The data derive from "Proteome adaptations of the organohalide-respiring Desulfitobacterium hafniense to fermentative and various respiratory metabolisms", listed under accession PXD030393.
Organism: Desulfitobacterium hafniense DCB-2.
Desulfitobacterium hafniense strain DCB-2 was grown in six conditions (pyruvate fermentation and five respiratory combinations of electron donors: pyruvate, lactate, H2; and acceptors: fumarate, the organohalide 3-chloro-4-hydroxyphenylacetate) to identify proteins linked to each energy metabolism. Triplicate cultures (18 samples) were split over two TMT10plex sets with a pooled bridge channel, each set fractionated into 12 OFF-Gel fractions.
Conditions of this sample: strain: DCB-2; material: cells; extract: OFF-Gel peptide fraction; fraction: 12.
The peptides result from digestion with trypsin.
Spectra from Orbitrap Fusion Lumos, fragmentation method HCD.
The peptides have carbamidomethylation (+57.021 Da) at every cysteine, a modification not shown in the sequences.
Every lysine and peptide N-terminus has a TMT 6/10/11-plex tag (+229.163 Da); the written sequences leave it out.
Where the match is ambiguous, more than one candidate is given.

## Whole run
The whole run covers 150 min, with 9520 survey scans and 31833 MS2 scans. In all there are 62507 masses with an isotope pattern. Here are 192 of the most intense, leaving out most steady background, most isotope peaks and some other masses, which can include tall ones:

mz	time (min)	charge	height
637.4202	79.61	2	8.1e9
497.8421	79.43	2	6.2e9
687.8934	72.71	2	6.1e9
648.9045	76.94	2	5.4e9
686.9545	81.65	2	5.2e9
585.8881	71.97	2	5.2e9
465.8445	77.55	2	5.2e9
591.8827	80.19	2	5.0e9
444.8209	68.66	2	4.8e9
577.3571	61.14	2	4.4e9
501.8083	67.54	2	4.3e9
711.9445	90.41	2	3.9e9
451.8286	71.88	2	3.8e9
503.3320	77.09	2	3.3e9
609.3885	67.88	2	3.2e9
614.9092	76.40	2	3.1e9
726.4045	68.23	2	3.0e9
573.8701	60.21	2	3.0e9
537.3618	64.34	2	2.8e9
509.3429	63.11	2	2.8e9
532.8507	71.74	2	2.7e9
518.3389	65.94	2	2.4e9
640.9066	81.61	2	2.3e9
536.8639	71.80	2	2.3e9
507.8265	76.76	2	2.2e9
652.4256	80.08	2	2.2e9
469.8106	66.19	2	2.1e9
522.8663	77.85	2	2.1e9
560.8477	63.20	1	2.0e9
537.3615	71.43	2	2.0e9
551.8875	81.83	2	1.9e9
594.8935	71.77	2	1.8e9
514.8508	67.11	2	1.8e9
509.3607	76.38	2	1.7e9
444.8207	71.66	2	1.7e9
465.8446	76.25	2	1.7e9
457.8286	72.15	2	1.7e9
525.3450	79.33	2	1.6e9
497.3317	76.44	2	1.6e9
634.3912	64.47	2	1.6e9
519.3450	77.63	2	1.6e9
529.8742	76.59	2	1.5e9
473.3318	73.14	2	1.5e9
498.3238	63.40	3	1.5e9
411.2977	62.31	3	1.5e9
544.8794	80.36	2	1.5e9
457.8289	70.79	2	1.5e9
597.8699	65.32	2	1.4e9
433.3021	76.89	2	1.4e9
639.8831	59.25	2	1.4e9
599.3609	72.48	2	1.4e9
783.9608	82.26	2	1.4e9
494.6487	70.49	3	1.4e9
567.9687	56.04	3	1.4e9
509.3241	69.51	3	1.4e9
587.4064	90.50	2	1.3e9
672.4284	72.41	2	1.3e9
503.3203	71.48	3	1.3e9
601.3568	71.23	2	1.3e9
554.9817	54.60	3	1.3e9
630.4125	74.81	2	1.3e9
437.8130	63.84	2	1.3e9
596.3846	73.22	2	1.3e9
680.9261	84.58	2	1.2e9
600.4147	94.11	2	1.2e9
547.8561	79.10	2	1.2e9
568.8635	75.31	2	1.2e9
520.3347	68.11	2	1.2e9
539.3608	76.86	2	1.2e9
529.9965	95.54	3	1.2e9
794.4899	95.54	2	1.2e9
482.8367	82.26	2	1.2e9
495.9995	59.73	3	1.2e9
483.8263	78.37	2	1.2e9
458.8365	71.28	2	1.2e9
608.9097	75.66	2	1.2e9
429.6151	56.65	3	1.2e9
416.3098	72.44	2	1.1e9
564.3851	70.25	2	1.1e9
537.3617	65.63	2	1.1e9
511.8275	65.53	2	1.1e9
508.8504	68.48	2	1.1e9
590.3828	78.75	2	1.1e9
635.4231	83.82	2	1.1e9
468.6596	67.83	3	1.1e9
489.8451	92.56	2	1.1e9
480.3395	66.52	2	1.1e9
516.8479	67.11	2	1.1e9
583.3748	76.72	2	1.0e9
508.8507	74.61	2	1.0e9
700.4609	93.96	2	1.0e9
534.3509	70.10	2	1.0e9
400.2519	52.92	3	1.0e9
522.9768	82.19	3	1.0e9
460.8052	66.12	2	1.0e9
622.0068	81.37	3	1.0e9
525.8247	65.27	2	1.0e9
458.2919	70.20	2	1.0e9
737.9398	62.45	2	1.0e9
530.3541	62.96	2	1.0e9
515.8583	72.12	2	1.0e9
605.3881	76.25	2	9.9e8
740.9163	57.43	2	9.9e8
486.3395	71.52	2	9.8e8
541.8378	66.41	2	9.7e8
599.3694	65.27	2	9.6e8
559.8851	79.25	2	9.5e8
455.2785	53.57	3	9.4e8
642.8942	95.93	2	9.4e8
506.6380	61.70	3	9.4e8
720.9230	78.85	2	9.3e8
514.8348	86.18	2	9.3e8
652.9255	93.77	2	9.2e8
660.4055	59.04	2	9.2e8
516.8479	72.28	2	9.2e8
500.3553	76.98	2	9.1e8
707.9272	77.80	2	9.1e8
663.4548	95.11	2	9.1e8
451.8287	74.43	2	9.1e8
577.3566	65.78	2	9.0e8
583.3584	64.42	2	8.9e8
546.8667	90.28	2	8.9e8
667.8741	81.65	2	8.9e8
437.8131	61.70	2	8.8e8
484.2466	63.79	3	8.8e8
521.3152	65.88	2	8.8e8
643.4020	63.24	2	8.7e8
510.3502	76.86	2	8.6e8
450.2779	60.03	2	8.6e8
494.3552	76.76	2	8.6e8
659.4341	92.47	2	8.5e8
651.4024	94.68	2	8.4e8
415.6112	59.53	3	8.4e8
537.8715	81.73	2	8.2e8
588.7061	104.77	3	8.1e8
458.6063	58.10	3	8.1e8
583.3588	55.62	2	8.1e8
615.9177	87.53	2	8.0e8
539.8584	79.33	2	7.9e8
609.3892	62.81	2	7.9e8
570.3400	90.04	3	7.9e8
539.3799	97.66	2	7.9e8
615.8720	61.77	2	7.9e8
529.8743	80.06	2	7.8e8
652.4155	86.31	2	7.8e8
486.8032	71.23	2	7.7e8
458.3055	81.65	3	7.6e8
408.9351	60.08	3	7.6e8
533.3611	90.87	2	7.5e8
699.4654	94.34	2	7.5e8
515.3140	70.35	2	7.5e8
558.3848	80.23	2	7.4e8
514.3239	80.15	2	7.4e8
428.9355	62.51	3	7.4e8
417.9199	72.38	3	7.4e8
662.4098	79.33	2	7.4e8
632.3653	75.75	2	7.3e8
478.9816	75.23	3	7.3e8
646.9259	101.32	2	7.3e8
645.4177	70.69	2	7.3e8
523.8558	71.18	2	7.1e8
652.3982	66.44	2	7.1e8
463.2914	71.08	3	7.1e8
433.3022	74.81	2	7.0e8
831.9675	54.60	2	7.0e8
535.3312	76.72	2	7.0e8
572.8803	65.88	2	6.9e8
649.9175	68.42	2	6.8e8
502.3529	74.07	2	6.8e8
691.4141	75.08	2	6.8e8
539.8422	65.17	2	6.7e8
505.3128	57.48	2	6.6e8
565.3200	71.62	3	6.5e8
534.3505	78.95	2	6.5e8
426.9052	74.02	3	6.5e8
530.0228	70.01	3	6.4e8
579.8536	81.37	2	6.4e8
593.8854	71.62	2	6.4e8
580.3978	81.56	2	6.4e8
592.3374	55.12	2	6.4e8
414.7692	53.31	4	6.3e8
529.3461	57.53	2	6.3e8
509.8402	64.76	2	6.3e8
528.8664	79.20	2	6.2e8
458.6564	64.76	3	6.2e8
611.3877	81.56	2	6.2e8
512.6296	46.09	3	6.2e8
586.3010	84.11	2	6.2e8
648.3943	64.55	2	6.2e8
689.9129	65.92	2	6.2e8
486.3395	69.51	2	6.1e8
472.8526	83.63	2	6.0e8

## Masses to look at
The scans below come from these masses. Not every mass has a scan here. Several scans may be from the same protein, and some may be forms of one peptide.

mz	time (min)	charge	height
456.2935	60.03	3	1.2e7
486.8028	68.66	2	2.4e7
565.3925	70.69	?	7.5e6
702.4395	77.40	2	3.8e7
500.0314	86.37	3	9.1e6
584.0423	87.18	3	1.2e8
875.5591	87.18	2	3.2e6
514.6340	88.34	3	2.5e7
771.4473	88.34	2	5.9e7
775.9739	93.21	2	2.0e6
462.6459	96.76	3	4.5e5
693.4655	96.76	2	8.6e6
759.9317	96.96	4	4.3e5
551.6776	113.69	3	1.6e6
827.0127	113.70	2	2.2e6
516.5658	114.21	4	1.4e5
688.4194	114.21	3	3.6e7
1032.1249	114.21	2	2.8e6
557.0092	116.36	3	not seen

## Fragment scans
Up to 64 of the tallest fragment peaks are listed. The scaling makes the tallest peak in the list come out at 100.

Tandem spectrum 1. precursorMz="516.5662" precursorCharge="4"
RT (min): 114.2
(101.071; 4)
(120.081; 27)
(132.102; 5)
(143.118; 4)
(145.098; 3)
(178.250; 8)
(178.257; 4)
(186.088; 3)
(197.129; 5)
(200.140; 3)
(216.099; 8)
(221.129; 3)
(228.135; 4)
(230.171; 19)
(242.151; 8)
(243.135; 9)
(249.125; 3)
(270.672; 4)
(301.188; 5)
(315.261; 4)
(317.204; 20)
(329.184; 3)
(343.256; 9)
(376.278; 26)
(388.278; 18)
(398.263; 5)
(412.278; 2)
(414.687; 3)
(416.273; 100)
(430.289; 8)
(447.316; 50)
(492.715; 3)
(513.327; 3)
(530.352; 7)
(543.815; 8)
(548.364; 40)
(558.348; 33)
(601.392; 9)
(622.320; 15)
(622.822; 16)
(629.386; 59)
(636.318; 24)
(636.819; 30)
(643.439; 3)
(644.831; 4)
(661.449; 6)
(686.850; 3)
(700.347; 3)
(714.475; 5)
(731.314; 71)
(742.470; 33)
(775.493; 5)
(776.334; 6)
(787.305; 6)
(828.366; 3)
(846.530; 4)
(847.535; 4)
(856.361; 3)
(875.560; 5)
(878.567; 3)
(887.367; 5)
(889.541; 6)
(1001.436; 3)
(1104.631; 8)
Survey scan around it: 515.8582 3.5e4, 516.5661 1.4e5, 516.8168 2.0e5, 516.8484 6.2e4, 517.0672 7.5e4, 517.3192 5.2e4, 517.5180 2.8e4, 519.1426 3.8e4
Annotation: y1 at 376.278, y2 at 447.316, y3 at 548.364, y4 at 661.449, y5 at 775.493, y6 at 846.530, b1 at 343.256, b2 at 430.289, b3 at 558.348, b4 at 629.386, b5 at 742.470, b6 at 889.541, b9 at 1104.631, y4-18 at 643.439, b2-18 at 412.278, a1 at 315.261, a3 at 530.352, a4 at 601.392, a5 at 714.475, AN internal at 186.088, NL-28 internal at 200.140, SQ internal at 216.099, FT-28 internal at 221.129, NL internal at 228.135, GIA internal at 242.151, FT internal at 249.125, NLT internal at 329.184, immonium Q at 101.071, immonium F at 120.081, cleaved tag at 230.171
Match: ISQALFTGGIANLTAK
Assignment confidence: very strong, 99%
From: Tyrosine--tRNA ligase (tyrS, B8G0N6)

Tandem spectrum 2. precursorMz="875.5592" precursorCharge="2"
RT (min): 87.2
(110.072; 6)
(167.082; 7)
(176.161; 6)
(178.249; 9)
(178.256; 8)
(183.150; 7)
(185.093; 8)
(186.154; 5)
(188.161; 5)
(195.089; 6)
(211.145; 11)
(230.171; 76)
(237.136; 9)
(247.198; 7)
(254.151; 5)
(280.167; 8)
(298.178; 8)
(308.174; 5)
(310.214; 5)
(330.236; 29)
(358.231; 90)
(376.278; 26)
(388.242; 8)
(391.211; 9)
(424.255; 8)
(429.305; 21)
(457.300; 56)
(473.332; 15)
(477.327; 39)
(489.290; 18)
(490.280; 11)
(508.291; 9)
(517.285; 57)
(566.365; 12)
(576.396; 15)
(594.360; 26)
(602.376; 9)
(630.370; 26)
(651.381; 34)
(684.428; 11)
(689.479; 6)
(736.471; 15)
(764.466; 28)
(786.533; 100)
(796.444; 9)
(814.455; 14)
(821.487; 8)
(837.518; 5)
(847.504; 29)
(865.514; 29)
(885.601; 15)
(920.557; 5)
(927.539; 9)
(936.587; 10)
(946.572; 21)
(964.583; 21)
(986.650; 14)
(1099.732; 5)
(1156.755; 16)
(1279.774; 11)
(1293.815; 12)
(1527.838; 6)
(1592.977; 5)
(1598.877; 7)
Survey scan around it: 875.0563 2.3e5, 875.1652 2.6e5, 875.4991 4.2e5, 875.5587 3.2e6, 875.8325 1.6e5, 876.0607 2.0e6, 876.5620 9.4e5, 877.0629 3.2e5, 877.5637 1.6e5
Annotation: y1 at 376.278, y2 at 477.327, y3 at 576.396, y4 at 689.479, y5 at 786.533, y6 at 885.601, y7 at 986.650, y8 at 1099.732, y9 at 1156.755, y10 at 1293.815, b1 at 358.231, b2 at 457.300, b3 at 594.360, b4 at 651.381, b5 at 764.466, b6 at 865.514, b7 at 964.583, b6-18 at 847.504, b6-18^2+ at 424.255, b7-18 at 946.572, a1 at 330.236, a2 at 429.305, a3 at 566.365, a5 at 736.471, a6 at 837.518, a7 at 936.587, PL-28 internal at 183.150, HG internal at 195.089, PL internal at 211.145, VH internal at 237.136, TVP-18 internal at 280.167, TVP internal at 298.178, HGL internal at 308.174, VPL internal at 310.214, immonium H at 110.072, cleaved tag at 230.171
Match: QVHGLTVPLVTK
Assignment confidence: very strong, 99%
From: Tyrosine--tRNA ligase (tyrS, B8G0N6)
Probably co-isolated: GTEIPSLVASCPTGAIRPNPK (3+), giving b2 at 388.242, y2 at 473.332, b3 at 517.285, b4 at 630.370, y4 at 684.428, b6 at 814.455, b7 at 927.539, y10 at 1279.774

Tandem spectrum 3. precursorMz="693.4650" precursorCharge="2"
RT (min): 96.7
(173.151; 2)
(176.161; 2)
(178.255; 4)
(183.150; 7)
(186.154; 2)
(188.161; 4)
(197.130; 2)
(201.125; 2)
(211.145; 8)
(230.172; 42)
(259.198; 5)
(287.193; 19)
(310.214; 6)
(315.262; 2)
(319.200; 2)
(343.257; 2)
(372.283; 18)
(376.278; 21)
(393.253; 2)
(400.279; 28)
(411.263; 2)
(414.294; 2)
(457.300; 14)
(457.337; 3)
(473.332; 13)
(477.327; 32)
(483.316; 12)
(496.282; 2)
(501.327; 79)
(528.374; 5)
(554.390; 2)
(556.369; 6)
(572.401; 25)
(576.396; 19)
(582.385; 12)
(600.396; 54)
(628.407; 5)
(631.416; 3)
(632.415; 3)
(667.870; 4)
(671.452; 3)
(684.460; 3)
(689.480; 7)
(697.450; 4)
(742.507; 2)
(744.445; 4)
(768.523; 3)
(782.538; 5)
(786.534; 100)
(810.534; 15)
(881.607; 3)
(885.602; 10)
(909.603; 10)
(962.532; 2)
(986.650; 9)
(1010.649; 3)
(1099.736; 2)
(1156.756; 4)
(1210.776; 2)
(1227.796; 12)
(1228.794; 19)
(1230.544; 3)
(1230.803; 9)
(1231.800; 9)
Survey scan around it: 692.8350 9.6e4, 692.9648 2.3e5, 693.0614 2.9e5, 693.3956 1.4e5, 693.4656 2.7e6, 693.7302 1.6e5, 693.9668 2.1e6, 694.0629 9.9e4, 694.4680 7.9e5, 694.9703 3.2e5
Against scan 2, the neutral mass is about 364.19 Da lighter. Recurring here: that scan's y1, y2, y3, y4, y5, y6, y7 and y8. Moved by the same mass: that scan's b4 to 287.193 (b1 here), b5 to 400.279 (b2 here), b6 to 501.327 (b3 here), b7 to 600.396 (b4 here).
Annotation: y1 at 376.278, y2 at 477.327, y3 at 576.396, y4 at 689.480, y5 at 786.534, y6 at 885.602, y7 at 986.650, y8 at 1099.736, b1 at 287.193, b2 at 400.279, b3 at 501.327, b4 at 600.396, b5 at 697.450, b6 at 810.534, b7 at 909.603, b8 at 1010.649, y5-18 at 768.523, b3-18 at 483.316, b4-18 at 582.385, a1 at 259.198, a2 at 372.283, a3 at 473.332, a4 at 572.401, a6 at 782.538, a7 at 881.607, parent-18^2+ at 684.460, PL-28 internal at 183.150, VP internal at 197.130, TV internal at 201.125, PL internal at 211.145, VPL internal at 310.214, LTVP internal at 411.263, cleaved tag at 230.172
Match: GLTVPLVTK
Assignment confidence: very strong, 99%
From: Tyrosine--tRNA ligase (tyrS, B8G0N6)

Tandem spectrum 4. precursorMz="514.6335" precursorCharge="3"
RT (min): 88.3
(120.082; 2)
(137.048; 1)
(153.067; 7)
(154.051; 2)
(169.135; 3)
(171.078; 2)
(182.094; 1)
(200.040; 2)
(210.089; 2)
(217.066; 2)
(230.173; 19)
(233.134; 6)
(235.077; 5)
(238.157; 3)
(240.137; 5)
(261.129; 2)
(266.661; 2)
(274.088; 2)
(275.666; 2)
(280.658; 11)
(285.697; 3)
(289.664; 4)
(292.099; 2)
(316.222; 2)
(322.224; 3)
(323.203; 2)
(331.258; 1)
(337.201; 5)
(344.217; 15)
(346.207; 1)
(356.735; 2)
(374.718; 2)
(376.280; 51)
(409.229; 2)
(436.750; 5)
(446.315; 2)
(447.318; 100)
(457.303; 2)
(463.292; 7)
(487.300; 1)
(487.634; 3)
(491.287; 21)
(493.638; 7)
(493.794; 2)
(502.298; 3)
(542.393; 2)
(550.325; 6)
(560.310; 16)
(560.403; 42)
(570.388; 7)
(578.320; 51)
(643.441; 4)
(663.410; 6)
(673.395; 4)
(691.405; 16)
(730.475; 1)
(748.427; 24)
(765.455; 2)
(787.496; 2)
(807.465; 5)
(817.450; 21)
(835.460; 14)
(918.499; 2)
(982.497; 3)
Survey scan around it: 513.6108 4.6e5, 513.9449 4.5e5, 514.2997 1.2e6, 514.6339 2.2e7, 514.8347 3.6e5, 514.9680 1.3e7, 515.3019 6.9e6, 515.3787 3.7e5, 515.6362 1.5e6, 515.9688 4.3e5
Annotation: y1 at 376.280, y2 at 447.318, y3 at 560.403, b1 at 344.217, b2 at 491.287, b3 at 578.320, b4 at 691.405, b5 at 748.427, b6 at 835.460, b7 at 982.497, y3-18 at 542.393, y4-64 at 643.441, y5-64 at 730.475, y6-64 at 787.496, b3-18 at 560.310, b4-18 at 673.395, b6-18 at 817.450, b7-64 at 918.499, a1 at 316.222, a2 at 463.292, a3 at 550.325, a4 at 663.410, a6 at 807.465, SM[Oxidation]-18 internal at 217.066, M[Oxidation]L-28 internal at 233.134, SM[Oxidation] internal at 235.077, M[Oxidation]L internal at 261.129, GSM[Oxidation]-18 internal at 274.088, GSM[Oxidation] internal at 292.099, immonium F at 120.082, cleaved tag at 230.173
Match: NFSLGSM[Oxidation]LAK
Assignment confidence: very strong, 99%
From: Tyrosine--tRNA ligase (tyrS, B8G0N6)

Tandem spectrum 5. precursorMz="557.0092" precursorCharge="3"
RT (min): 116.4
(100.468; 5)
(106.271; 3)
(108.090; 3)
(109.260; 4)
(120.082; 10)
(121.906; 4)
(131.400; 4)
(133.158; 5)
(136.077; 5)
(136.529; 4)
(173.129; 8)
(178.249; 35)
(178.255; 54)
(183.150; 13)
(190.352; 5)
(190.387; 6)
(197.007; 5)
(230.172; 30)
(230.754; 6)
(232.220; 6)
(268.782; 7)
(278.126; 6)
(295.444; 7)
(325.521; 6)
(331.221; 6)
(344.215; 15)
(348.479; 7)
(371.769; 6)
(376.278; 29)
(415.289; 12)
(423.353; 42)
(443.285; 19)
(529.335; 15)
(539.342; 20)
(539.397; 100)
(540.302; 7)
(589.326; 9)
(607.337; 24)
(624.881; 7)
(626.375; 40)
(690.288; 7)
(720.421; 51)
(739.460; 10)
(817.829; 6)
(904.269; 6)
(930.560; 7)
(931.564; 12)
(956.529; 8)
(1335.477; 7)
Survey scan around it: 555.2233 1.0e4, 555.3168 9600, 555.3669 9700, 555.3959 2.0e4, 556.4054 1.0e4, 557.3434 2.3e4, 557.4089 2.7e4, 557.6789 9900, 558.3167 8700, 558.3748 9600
Annotation: y1 at 376.278, y2 at 539.342, y3 at 626.375, y4 at 739.460, b3 at 607.337, b4 at 720.421, b6 at 930.560, b3-18 at 589.326, immonium Y at 136.077, cleaved tag at 230.172
Match: M[Dioxidation]ITLPILSYK
Assignment confidence: strong, 90%
From: Tfp pilus assembly protein ATPase PilM-like protein (Dhaf_3549, B8FQA6)

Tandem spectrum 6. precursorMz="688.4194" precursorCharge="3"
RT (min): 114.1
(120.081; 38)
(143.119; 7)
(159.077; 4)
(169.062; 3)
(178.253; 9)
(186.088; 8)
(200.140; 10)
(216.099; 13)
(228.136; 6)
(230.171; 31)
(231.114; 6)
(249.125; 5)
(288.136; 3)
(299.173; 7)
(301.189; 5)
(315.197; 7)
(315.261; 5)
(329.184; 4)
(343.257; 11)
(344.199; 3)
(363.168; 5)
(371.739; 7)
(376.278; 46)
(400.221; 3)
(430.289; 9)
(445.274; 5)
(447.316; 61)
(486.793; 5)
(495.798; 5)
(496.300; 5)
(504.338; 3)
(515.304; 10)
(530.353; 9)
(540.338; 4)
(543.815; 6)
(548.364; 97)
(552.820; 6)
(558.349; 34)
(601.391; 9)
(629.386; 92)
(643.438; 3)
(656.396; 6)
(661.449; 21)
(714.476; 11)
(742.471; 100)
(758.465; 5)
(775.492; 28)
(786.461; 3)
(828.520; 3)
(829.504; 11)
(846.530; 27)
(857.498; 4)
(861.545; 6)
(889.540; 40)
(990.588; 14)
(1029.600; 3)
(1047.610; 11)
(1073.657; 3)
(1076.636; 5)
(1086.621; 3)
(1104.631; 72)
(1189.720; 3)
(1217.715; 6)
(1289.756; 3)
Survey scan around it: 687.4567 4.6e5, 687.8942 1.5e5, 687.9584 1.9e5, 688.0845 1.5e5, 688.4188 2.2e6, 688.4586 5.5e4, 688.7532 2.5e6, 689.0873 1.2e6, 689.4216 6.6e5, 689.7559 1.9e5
Same neutral mass as scan 1, at another charge and at about the same time. Shared peaks include that scan's b6, b9, y1, y2, y3, y4, y5 and y6.
Annotation: y1 at 376.278, y2 at 447.316, y3 at 548.364, y4 at 661.449, y5 at 775.492, y6 at 846.530, y9 at 1073.657, b1 at 343.257, b2 at 430.289, b3 at 558.349, b4 at 629.386, b5 at 742.471, b6 at 889.540, b7 at 990.588, b8 at 1047.610, b9 at 1104.631, b10 at 1217.715, y4-18 at 643.438, y5-17 at 758.465, y6-18 at 828.520, y6-17 at 829.504, b3-18 at 540.338, b8-18 at 1029.600, b9-18 at 1086.621, a1 at 315.261, a3 at 530.353, a4 at 601.391, a5 at 714.476, a6 at 861.545, a9 at 1076.636, a10 at 1189.720, TG internal at 159.077, AN internal at 186.088, NL-28 internal at 200.140, SQ internal at 216.099, NL internal at 228.136, FT-18 internal at 231.114, FT internal at 249.125, IAN internal at 299.173, NLT internal at 329.184, FTGG internal at 363.168, SQAL internal at 400.221, immonium F at 120.081, cleaved tag at 230.171
Match: ISQALFTGGIANLTAK
Assignment confidence: very strong, 99%
From: Tyrosine--tRNA ligase (tyrS, B8G0N6)

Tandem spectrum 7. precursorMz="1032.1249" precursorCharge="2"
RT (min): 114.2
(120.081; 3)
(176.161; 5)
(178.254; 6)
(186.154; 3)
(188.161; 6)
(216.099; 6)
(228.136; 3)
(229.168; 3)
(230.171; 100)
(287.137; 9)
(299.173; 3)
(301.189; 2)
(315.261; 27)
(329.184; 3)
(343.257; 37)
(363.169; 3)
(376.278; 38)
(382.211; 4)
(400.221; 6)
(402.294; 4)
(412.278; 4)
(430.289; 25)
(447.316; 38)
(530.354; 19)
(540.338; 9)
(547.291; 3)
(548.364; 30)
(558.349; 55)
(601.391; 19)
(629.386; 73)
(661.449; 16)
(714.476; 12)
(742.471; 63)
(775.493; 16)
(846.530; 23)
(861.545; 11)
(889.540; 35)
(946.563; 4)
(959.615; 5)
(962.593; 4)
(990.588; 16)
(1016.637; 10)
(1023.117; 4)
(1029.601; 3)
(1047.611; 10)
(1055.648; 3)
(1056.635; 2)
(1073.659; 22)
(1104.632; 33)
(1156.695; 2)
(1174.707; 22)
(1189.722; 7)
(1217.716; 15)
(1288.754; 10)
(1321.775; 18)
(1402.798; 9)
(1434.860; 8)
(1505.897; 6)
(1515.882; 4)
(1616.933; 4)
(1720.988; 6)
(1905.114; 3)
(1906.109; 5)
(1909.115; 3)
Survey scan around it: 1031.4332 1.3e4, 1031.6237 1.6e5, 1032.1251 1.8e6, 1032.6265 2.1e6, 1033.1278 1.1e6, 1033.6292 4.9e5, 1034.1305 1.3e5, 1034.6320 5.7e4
Same neutral mass as scan 1, in a different charge state and at about the same time. Shared peaks include that scan's b6, b9, y1, y2, y3, y4, y5 and y6.
Annotation: y1 at 376.278, y2 at 447.316, y3 at 548.364, y4 at 661.449, y5 at 775.493, y6 at 846.530, y7 at 959.615, y8 at 1016.637, y9 at 1073.659, y10 at 1174.707, y11 at 1321.775, y12 at 1434.860, y13 at 1505.897, y15 at 1720.988, b1 at 343.257, b2 at 430.289, b3 at 558.349, b4 at 629.386, b5 at 742.471, b6 at 889.540, b7 at 990.588, b8 at 1047.611, b9 at 1104.632, b10 at 1217.716, b11 at 1288.754, b12 at 1402.798, b13 at 1515.882, b14 at 1616.933, y9-18 at 1055.648, y9-17 at 1056.635, y10-18 at 1156.695, b2-18 at 412.278, b3-18 at 540.338, b8-18 at 1029.601, a1 at 315.261, a2 at 402.294, a3 at 530.354, a4 at 601.391, a5 at 714.476, a6 at 861.545, a7 at 962.593, a10 at 1189.722, parent-18^2+ at 1023.117, SQ internal at 216.099, NL internal at 228.136, SQA internal at 287.137, IAN internal at 299.173, NLT internal at 329.184, FTGG internal at 363.169, SQAL internal at 400.221, immonium F at 120.081, cleaved tag at 230.171
Match: ISQALFTGGIANLTAK
Assignment confidence: very strong, 99%
From: Tyrosine--tRNA ligase (tyrS, B8G0N6)

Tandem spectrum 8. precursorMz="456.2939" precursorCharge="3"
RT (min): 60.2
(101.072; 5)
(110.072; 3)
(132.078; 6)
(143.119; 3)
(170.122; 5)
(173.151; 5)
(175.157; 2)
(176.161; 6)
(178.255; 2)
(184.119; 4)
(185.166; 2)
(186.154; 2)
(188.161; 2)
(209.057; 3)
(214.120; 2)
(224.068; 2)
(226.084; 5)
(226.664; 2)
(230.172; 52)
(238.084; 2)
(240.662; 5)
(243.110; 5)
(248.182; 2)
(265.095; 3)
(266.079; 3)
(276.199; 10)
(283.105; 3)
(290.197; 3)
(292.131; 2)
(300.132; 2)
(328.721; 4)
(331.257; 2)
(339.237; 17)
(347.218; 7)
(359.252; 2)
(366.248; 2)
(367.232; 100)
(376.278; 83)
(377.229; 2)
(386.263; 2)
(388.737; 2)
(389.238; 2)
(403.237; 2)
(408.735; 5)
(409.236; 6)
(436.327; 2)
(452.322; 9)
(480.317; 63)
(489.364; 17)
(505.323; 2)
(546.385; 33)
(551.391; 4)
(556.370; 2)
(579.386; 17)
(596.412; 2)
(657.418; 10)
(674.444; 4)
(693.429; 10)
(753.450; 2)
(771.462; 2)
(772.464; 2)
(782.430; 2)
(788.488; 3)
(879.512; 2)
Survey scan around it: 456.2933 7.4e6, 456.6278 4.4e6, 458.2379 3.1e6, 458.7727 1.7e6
Annotation: y1 at 376.278, y2 at 489.364, y3 at 546.385, y4 at 674.444, y5 at 788.488, b1 at 367.232, b1^2+ at 184.119, b2 at 480.317, b2^2+ at 240.662, b3 at 579.386, b3^2+ at 290.197, b4 at 693.429, b4^2+ at 347.218, y1-17 at 359.252, y4-17 at 657.418, y5-17 at 771.462, a1 at 339.237, a2 at 452.322, a3 at 551.391, VN internal at 214.120, NQ internal at 243.110, NQG internal at 300.132, immonium Q at 101.072, immonium H at 110.072, cleaved tag at 230.172
Match: HLVNQGIK
Assignment confidence: very strong, 99%
From: Tfp pilus assembly protein ATPase PilM-like protein (Dhaf_3549, B8FQA6)

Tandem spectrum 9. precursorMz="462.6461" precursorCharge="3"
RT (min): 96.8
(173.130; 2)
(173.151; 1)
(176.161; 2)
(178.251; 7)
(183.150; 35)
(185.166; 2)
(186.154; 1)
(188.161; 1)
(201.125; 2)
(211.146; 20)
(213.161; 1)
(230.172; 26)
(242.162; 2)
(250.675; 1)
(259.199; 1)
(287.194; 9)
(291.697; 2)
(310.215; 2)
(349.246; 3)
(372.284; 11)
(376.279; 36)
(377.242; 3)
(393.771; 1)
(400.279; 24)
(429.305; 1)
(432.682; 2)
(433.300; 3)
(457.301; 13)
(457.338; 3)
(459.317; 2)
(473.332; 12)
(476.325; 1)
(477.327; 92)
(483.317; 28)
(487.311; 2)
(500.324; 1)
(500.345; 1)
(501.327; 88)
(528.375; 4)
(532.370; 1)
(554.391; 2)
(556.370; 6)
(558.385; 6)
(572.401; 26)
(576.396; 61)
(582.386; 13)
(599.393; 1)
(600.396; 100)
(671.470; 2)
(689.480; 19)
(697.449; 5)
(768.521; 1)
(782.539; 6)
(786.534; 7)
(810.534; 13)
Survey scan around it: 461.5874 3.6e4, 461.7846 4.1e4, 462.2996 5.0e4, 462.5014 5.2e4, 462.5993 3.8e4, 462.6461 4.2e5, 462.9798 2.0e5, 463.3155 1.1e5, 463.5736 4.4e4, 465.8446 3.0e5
Same neutral mass as scan 3, at another charge and at about the same time. Recurring here: scan 3's b4, b5, b6, y1, y2, y3, y4 and y5.
Annotation: y1 at 376.279, y2 at 477.327, y3 at 576.396, y4 at 689.480, y5 at 786.534, y5^2+ at 393.771, b1 at 287.194, b2 at 400.279, b3 at 501.327, b4 at 600.396, b5 at 697.449, b6 at 810.534, y2-18 at 459.317, y3-18 at 558.385, y4-18 at 671.470, y5-18 at 768.521, b3-18 at 483.317, b4-18 at 582.386, a1 at 259.199, a2 at 372.284, a3 at 473.332, a4 at 572.401, a6 at 782.539, TV-28 internal at 173.130, PL-28 internal at 183.150, LV-28 internal at 185.166, TV internal at 201.125, PL internal at 211.146, LV internal at 213.161, VPL internal at 310.215, cleaved tag at 230.172
Match: GLTVPLVTK
Assignment confidence: very strong, 99%
From: Tyrosine--tRNA ligase (tyrS, B8G0N6)

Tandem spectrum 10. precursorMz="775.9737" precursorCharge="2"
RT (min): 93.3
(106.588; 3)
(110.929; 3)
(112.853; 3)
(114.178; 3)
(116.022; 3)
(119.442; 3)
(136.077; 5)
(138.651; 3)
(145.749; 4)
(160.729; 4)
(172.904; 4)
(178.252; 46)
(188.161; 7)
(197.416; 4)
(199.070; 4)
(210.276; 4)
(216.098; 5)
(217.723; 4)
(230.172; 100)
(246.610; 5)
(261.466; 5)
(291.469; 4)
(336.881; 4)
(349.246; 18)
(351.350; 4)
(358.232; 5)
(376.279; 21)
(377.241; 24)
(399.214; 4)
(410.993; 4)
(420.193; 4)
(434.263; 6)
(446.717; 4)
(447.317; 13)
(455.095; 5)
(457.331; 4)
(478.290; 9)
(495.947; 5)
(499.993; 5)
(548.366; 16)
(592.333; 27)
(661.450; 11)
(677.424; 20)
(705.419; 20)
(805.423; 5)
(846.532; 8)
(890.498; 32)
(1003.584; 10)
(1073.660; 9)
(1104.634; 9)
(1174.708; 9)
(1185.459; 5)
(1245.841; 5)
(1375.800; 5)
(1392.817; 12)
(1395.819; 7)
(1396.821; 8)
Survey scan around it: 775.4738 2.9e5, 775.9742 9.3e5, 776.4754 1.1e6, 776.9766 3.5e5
Relative to scan 7, the neutral mass is about 512.30 Da lighter. The peaks in common include scan 7's y1, y2, y3, y4, y6, y9 and y10. Moved by the same mass: that scan's b6 to 377.241 (b1 here), b7 to 478.290 (b2 here), b9 to 592.333 (b4 here), b10 to 705.419 (b5 here), b12 to 890.498 (b7 here).
Annotation: y1 at 376.279, y2 at 447.317, y3 at 548.366, y4 at 661.450, y6 at 846.532, y9 at 1073.660, y10 at 1174.708, b1 at 377.241, b2 at 478.290, b4 at 592.333, b5 at 705.419, b7 at 890.498, b8 at 1003.584, b9 at 1104.634, a1 at 349.246, a5 at 677.424, TGG internal at 216.098, cleaved tag at 230.172
Match: FTGGIANLTAK
Assignment confidence: very strong, 99%
From: Tyrosine--tRNA ligase (tyrS, B8G0N6)

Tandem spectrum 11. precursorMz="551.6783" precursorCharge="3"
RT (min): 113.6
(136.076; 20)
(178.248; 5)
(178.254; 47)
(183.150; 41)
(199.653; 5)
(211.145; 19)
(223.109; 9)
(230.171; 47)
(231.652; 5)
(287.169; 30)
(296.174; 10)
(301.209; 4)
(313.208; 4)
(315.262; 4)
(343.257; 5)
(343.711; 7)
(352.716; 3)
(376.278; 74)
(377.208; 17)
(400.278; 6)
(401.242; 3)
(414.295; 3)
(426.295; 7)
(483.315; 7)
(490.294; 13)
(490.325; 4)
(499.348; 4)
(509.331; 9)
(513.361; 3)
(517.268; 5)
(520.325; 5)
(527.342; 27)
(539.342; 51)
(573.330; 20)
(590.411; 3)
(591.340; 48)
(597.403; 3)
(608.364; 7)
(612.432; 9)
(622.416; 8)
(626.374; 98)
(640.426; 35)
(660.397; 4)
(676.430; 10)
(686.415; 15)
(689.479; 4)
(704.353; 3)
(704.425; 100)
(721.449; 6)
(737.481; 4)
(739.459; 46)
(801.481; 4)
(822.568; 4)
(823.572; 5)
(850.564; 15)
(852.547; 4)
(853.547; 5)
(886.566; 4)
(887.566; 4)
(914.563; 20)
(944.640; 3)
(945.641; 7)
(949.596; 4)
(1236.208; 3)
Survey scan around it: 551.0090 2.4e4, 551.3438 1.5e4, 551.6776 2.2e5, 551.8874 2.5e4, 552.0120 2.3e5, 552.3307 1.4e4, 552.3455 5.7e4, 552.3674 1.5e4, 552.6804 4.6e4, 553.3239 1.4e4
Relative to scan 5, this peptide measures about 15.99 Da lighter. Recurring here: that scan's y1, y2, y3 and y4. Moved by the same mass: scan 5's b3 to 591.340, b4 to 704.425, b6 to 914.563.
Annotation: y1 at 376.278, y2 at 539.342, y3 at 626.374, y4 at 739.459, y5 at 852.547, y6 at 949.596, b1 at 377.208, b2 at 490.294, b3 at 591.340, b4 at 704.425, b5 at 801.481, b6 at 914.563, y3-18 at 608.364, y4-18 at 721.449, b2-64 at 426.295, b3-64 at 527.342, b3-18 at 573.330, b4-64 at 640.426, b4-18 at 686.415, b5-64 at 737.481, b6-64 at 850.564, a4 at 676.430, a6 at 886.566, LP-28 internal at 183.150, LP internal at 211.145, immonium Y at 136.076, cleaved tag at 230.171, y5 iso1 at 853.547, a6 iso1 at 887.566
Match: M[Oxidation]ITLPILSYK
Assignment confidence: very strong, 99%
From: Tfp pilus assembly protein ATPase PilM-like protein (Dhaf_3549, B8FQA6)

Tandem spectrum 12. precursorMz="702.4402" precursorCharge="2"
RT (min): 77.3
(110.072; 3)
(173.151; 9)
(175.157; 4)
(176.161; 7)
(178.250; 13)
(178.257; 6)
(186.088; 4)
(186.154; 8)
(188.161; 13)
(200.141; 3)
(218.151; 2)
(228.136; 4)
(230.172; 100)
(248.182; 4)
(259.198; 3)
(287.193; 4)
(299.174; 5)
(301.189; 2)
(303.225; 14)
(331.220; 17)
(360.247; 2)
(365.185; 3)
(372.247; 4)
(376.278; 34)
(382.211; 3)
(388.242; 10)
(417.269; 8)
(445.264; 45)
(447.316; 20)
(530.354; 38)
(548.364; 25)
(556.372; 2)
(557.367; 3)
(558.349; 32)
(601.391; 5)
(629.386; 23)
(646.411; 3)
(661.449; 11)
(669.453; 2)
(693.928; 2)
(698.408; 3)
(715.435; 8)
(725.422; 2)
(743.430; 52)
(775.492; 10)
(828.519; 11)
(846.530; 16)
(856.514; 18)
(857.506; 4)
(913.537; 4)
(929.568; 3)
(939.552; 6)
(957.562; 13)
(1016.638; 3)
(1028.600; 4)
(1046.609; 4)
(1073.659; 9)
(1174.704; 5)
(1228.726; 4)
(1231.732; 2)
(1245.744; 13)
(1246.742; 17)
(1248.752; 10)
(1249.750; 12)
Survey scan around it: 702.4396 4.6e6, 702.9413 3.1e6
Relative to scan 10, this peptide measures about 147.07 Da lighter. Shared peaks include scan 10's y1, y2, y3, y4, y6 and y9. Shifted by that mass: scan 10's b2 to 331.220 (b1 here), b4 to 445.264 (b3 here), b5 to 558.349 (b4 here), b7 to 743.430 (b6 here), b8 to 856.514 (b7 here).
Annotation: y1 at 376.278, y2 at 447.316, y3 at 548.364, y4 at 661.449, y5 at 775.492, y6 at 846.530, y8 at 1016.638, y9 at 1073.659, b1 at 331.220, b2 at 388.242, b3 at 445.264, b4 at 558.349, b5 at 629.386, b6 at 743.430, b7 at 856.514, b8 at 957.562, b9 at 1028.600, y3-18 at 530.354, y6-18 at 828.519, b6-18 at 725.422, b8-18 at 939.552, a1 at 303.225, a2 at 360.247, a3 at 417.269, a5 at 601.391, a6 at 715.435, a8 at 929.568, parent-17^2+ at 693.928, AN internal at 186.088, NL-28 internal at 200.141, NL internal at 228.136, IAN internal at 299.174, cleaved tag at 230.172
Match: TGGIANLTAK
Assignment confidence: very strong, 99%
From: Tyrosine--tRNA ligase (tyrS, B8G0N6)

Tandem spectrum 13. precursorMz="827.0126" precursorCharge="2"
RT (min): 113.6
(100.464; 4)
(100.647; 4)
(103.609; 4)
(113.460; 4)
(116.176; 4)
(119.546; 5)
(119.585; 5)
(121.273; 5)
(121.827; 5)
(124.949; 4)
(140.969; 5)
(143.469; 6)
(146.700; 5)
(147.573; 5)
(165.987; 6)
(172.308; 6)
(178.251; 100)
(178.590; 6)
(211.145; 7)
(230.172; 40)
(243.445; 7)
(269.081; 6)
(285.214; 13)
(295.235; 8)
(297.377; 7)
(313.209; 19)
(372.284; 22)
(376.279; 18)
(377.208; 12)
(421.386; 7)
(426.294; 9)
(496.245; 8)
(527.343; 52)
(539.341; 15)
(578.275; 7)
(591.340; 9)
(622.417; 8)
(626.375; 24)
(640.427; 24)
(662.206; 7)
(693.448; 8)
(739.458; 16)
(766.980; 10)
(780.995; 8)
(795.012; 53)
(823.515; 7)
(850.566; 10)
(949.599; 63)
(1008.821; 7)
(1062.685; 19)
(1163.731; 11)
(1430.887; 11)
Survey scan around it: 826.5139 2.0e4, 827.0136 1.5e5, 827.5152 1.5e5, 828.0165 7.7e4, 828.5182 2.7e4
Same neutral mass as scan 11, at another charge and at about the same time. The peaks in common include that scan's b1, b3, y1, y2, y3, y4 and y6.
Annotation: y1 at 376.279, y2 at 539.341, y3 at 626.375, y4 at 739.458, y6 at 949.599, y7 at 1062.685, y8 at 1163.731, b1 at 377.208, b3 at 591.340, b2-64 at 426.294, b3-64 at 527.343, b4-64 at 640.427, b6-64 at 850.566, parent-64^2+ at 795.012, cleaved tag at 230.172
Match: M[Oxidation]ITLPILSYK
Assignment confidence: very strong, 99%
From: Tfp pilus assembly protein ATPase PilM-like protein (Dhaf_3549, B8FQA6)

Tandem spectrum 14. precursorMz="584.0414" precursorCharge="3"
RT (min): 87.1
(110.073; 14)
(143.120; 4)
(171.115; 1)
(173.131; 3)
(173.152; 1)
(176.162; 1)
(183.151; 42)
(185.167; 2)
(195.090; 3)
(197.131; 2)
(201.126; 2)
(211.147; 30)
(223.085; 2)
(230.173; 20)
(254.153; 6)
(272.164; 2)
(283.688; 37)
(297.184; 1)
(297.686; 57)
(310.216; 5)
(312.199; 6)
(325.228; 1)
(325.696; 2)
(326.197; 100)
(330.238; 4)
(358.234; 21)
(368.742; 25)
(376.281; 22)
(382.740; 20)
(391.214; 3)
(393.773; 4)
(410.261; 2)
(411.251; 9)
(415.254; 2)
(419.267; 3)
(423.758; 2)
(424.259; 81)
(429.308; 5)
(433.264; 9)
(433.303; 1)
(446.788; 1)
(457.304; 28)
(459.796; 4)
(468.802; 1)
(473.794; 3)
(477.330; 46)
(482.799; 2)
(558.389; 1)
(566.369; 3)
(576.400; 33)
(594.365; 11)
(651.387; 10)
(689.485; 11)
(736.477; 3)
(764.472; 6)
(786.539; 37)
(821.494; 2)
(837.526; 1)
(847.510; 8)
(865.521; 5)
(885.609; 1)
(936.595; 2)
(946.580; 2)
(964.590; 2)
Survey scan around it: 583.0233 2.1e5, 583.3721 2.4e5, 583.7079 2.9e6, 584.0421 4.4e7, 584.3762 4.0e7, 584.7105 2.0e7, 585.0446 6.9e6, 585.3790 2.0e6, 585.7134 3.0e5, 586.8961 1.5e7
The same neutral mass as scan 2, at another charge and at about the same time. The peaks in common include scan 2's b6, b7, y1, y2, y3, y4, y5 and y6.
Annotation: y1 at 376.281, y2 at 477.330, y3 at 576.400, y4 at 689.485, y5 at 786.539, y5^2+ at 393.773, y6 at 885.609, b1 at 358.234, b2 at 457.304, b3 at 594.365, b3^2+ at 297.686, b4 at 651.387, b4^2+ at 326.197, b5 at 764.472, b5^2+ at 382.740, b6 at 865.521, b6^2+ at 433.264, b7 at 964.590, b7^2+ at 482.799, y3-18 at 558.389, b6-18 at 847.510, b6-18^2+ at 424.259, b7-18 at 946.580, b7-18^2+ at 473.794, a1 at 330.238, a2 at 429.308, a3 at 566.369, a5 at 736.477, a6 at 837.526, a7 at 936.595, GL-28 internal at 143.120, GL internal at 171.115, TV-28 internal at 173.131, PL-28 internal at 183.151, HG internal at 195.090, VP internal at 197.131, TV internal at 201.126, PL internal at 211.147, GLT-18 internal at 254.153, GLT internal at 272.164, VPL internal at 310.216, immonium H at 110.073, cleaved tag at 230.173
Match: QVHGLTVPLVTK
Assignment confidence: very strong, 99%
From: Tyrosine--tRNA ligase (tyrS, B8G0N6)

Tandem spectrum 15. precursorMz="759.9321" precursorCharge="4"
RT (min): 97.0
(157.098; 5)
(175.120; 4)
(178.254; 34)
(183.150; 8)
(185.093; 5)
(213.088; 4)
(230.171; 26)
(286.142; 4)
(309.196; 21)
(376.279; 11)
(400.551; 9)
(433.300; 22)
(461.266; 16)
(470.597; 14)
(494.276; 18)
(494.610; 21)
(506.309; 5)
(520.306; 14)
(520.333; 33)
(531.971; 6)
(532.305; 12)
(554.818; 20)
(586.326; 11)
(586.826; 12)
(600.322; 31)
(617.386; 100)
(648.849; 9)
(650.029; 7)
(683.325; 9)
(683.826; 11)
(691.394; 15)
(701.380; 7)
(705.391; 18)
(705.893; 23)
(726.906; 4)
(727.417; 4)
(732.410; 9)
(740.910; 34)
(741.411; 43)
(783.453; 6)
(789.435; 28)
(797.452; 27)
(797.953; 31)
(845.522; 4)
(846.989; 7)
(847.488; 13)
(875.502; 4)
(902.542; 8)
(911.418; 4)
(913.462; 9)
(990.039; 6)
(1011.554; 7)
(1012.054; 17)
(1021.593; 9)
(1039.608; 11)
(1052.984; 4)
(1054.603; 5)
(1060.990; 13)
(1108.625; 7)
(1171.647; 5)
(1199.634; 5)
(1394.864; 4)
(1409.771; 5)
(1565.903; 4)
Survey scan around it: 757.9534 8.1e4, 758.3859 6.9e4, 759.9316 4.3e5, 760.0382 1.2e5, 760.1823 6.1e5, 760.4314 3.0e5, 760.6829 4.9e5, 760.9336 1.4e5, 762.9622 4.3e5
Annotation: y1 at 376.279, y2 at 433.300, y3 at 520.333, y4 at 617.386, y4^2+ at 309.196, y5 at 732.410, y6 at 789.435, b5 at 845.522, b6 at 902.542, b7 at 1039.608, b7^2+ at 520.306, b8 at 1199.634, b8^2+ at 600.322, b8^3+ at 400.551, b9^2+ at 648.849, b10 at 1409.771, b10^2+ at 705.391, b10^3+ at 470.597, b11^2+ at 740.910, b11^3+ at 494.276, b12^2+ at 797.452, b12^3+ at 531.971, b13^2+ at 846.989, b14^2+ at 875.502, b18^2+ at 1011.554, b7-18 at 1021.593, a8 at 1171.647, VG internal at 157.098, PS internal at 185.093, DP internal at 213.088, IGD internal at 286.142, cleaved tag at 230.171, b11^3+ iso1 at 494.610, b10^2+ iso1 at 705.893, b11^2+ iso1 at 741.411, b12^2+ iso1 at 797.953, b13^2+ iso1 at 847.488
Match: RFQLAGHCPIALVGGGTGLIGDPSGK
Assignment confidence: very strong, 99%
From: Tyrosine--tRNA ligase (tyrS, B8G0N6)

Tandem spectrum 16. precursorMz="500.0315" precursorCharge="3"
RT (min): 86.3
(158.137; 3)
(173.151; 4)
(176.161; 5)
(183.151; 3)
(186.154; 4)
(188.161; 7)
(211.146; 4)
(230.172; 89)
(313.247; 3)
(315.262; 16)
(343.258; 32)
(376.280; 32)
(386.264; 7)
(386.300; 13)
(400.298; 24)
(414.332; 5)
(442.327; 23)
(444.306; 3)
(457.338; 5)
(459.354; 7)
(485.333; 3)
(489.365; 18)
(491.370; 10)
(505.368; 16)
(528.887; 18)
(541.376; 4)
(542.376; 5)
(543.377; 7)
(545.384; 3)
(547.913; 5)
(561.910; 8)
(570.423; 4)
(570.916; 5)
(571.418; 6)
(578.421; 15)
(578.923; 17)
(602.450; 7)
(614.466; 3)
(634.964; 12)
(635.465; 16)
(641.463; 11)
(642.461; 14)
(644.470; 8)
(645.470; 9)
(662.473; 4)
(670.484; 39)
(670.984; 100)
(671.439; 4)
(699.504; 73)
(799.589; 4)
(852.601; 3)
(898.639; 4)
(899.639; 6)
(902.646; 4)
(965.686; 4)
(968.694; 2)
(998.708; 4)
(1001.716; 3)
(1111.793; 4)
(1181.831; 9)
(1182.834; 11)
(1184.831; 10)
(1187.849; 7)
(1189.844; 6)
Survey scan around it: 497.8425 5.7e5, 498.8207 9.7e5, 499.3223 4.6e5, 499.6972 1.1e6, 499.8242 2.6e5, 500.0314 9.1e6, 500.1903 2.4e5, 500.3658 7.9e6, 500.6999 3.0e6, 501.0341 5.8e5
Annotation: y1 at 376.280, y2 at 489.365, y3 at 602.450, y4 at 699.504, y5^2+ at 528.887, y6^2+ at 578.421, b1 at 343.258, b2 at 442.327, b3 at 799.589, b3^2+ at 400.298, b5^2+ at 505.368, b6^2+ at 561.910, a1 at 315.262, a2 at 414.332, cleaved tag at 230.172, y6^2+ iso1 at 578.923
Match: LVKPLIK
Assignment confidence: very strong, 99%
From: Alkaline shock response membrane anchor protein AmaP (Dhaf_3505, B8FQ62)

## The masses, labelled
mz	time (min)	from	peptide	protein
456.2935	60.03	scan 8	HLVNQGIK	Tfp pilus assembly protein ATPase PilM-like protein (B8FQA6)
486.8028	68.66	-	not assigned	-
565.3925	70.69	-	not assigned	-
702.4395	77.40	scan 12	TGGIANLTAK	tyrS
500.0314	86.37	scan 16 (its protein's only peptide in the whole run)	LVKPLIK	Alkaline shock response membrane anchor protein AmaP (B8FQ62) (rests on one peptide)
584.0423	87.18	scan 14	QVHGLTVPLVTK	tyrS
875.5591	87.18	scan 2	QVHGLTVPLVTK	tyrS
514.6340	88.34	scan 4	NFSLGSM[Oxidation]LAK	tyrS
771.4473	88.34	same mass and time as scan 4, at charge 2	NFSLGSM[Oxidation]LAK	tyrS
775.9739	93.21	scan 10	FTGGIANLTAK	tyrS
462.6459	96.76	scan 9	GLTVPLVTK	tyrS
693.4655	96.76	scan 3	GLTVPLVTK	tyrS
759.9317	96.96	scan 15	RFQLAGHCPIALVGGGTGLIGDPSGK	tyrS
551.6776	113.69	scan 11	M[Oxidation]ITLPILSYK	Tfp pilus assembly protein ATPase PilM-like protein (B8FQA6)
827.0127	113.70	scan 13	M[Oxidation]ITLPILSYK	Tfp pilus assembly protein ATPase PilM-like protein (B8FQA6)
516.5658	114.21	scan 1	ISQALFTGGIANLTAK	tyrS
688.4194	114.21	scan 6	ISQALFTGGIANLTAK	tyrS
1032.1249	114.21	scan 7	ISQALFTGGIANLTAK	tyrS
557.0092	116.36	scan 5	M[Dioxidation]ITLPILSYK	Tfp pilus assembly protein ATPase PilM-like protein (B8FQA6)

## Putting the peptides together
- Scans 1, 2, 3, 4, 6, 7, 9, 10, 12, 14 and 15: 7 peptides of Tyrosine--tRNA ligase (tyrS, B8G0N6). These scans cover residues 56-81, 141-150, 215-226 and 319-334 of its 420 residues.
- Scans 5, 8, 11 and 13: 2 peptides of Tfp pilus assembly protein ATPase PilM-like protein (Dhaf_3549, B8FQA6). These scans cover residues 99-108 and 334-341 of its 353 residues.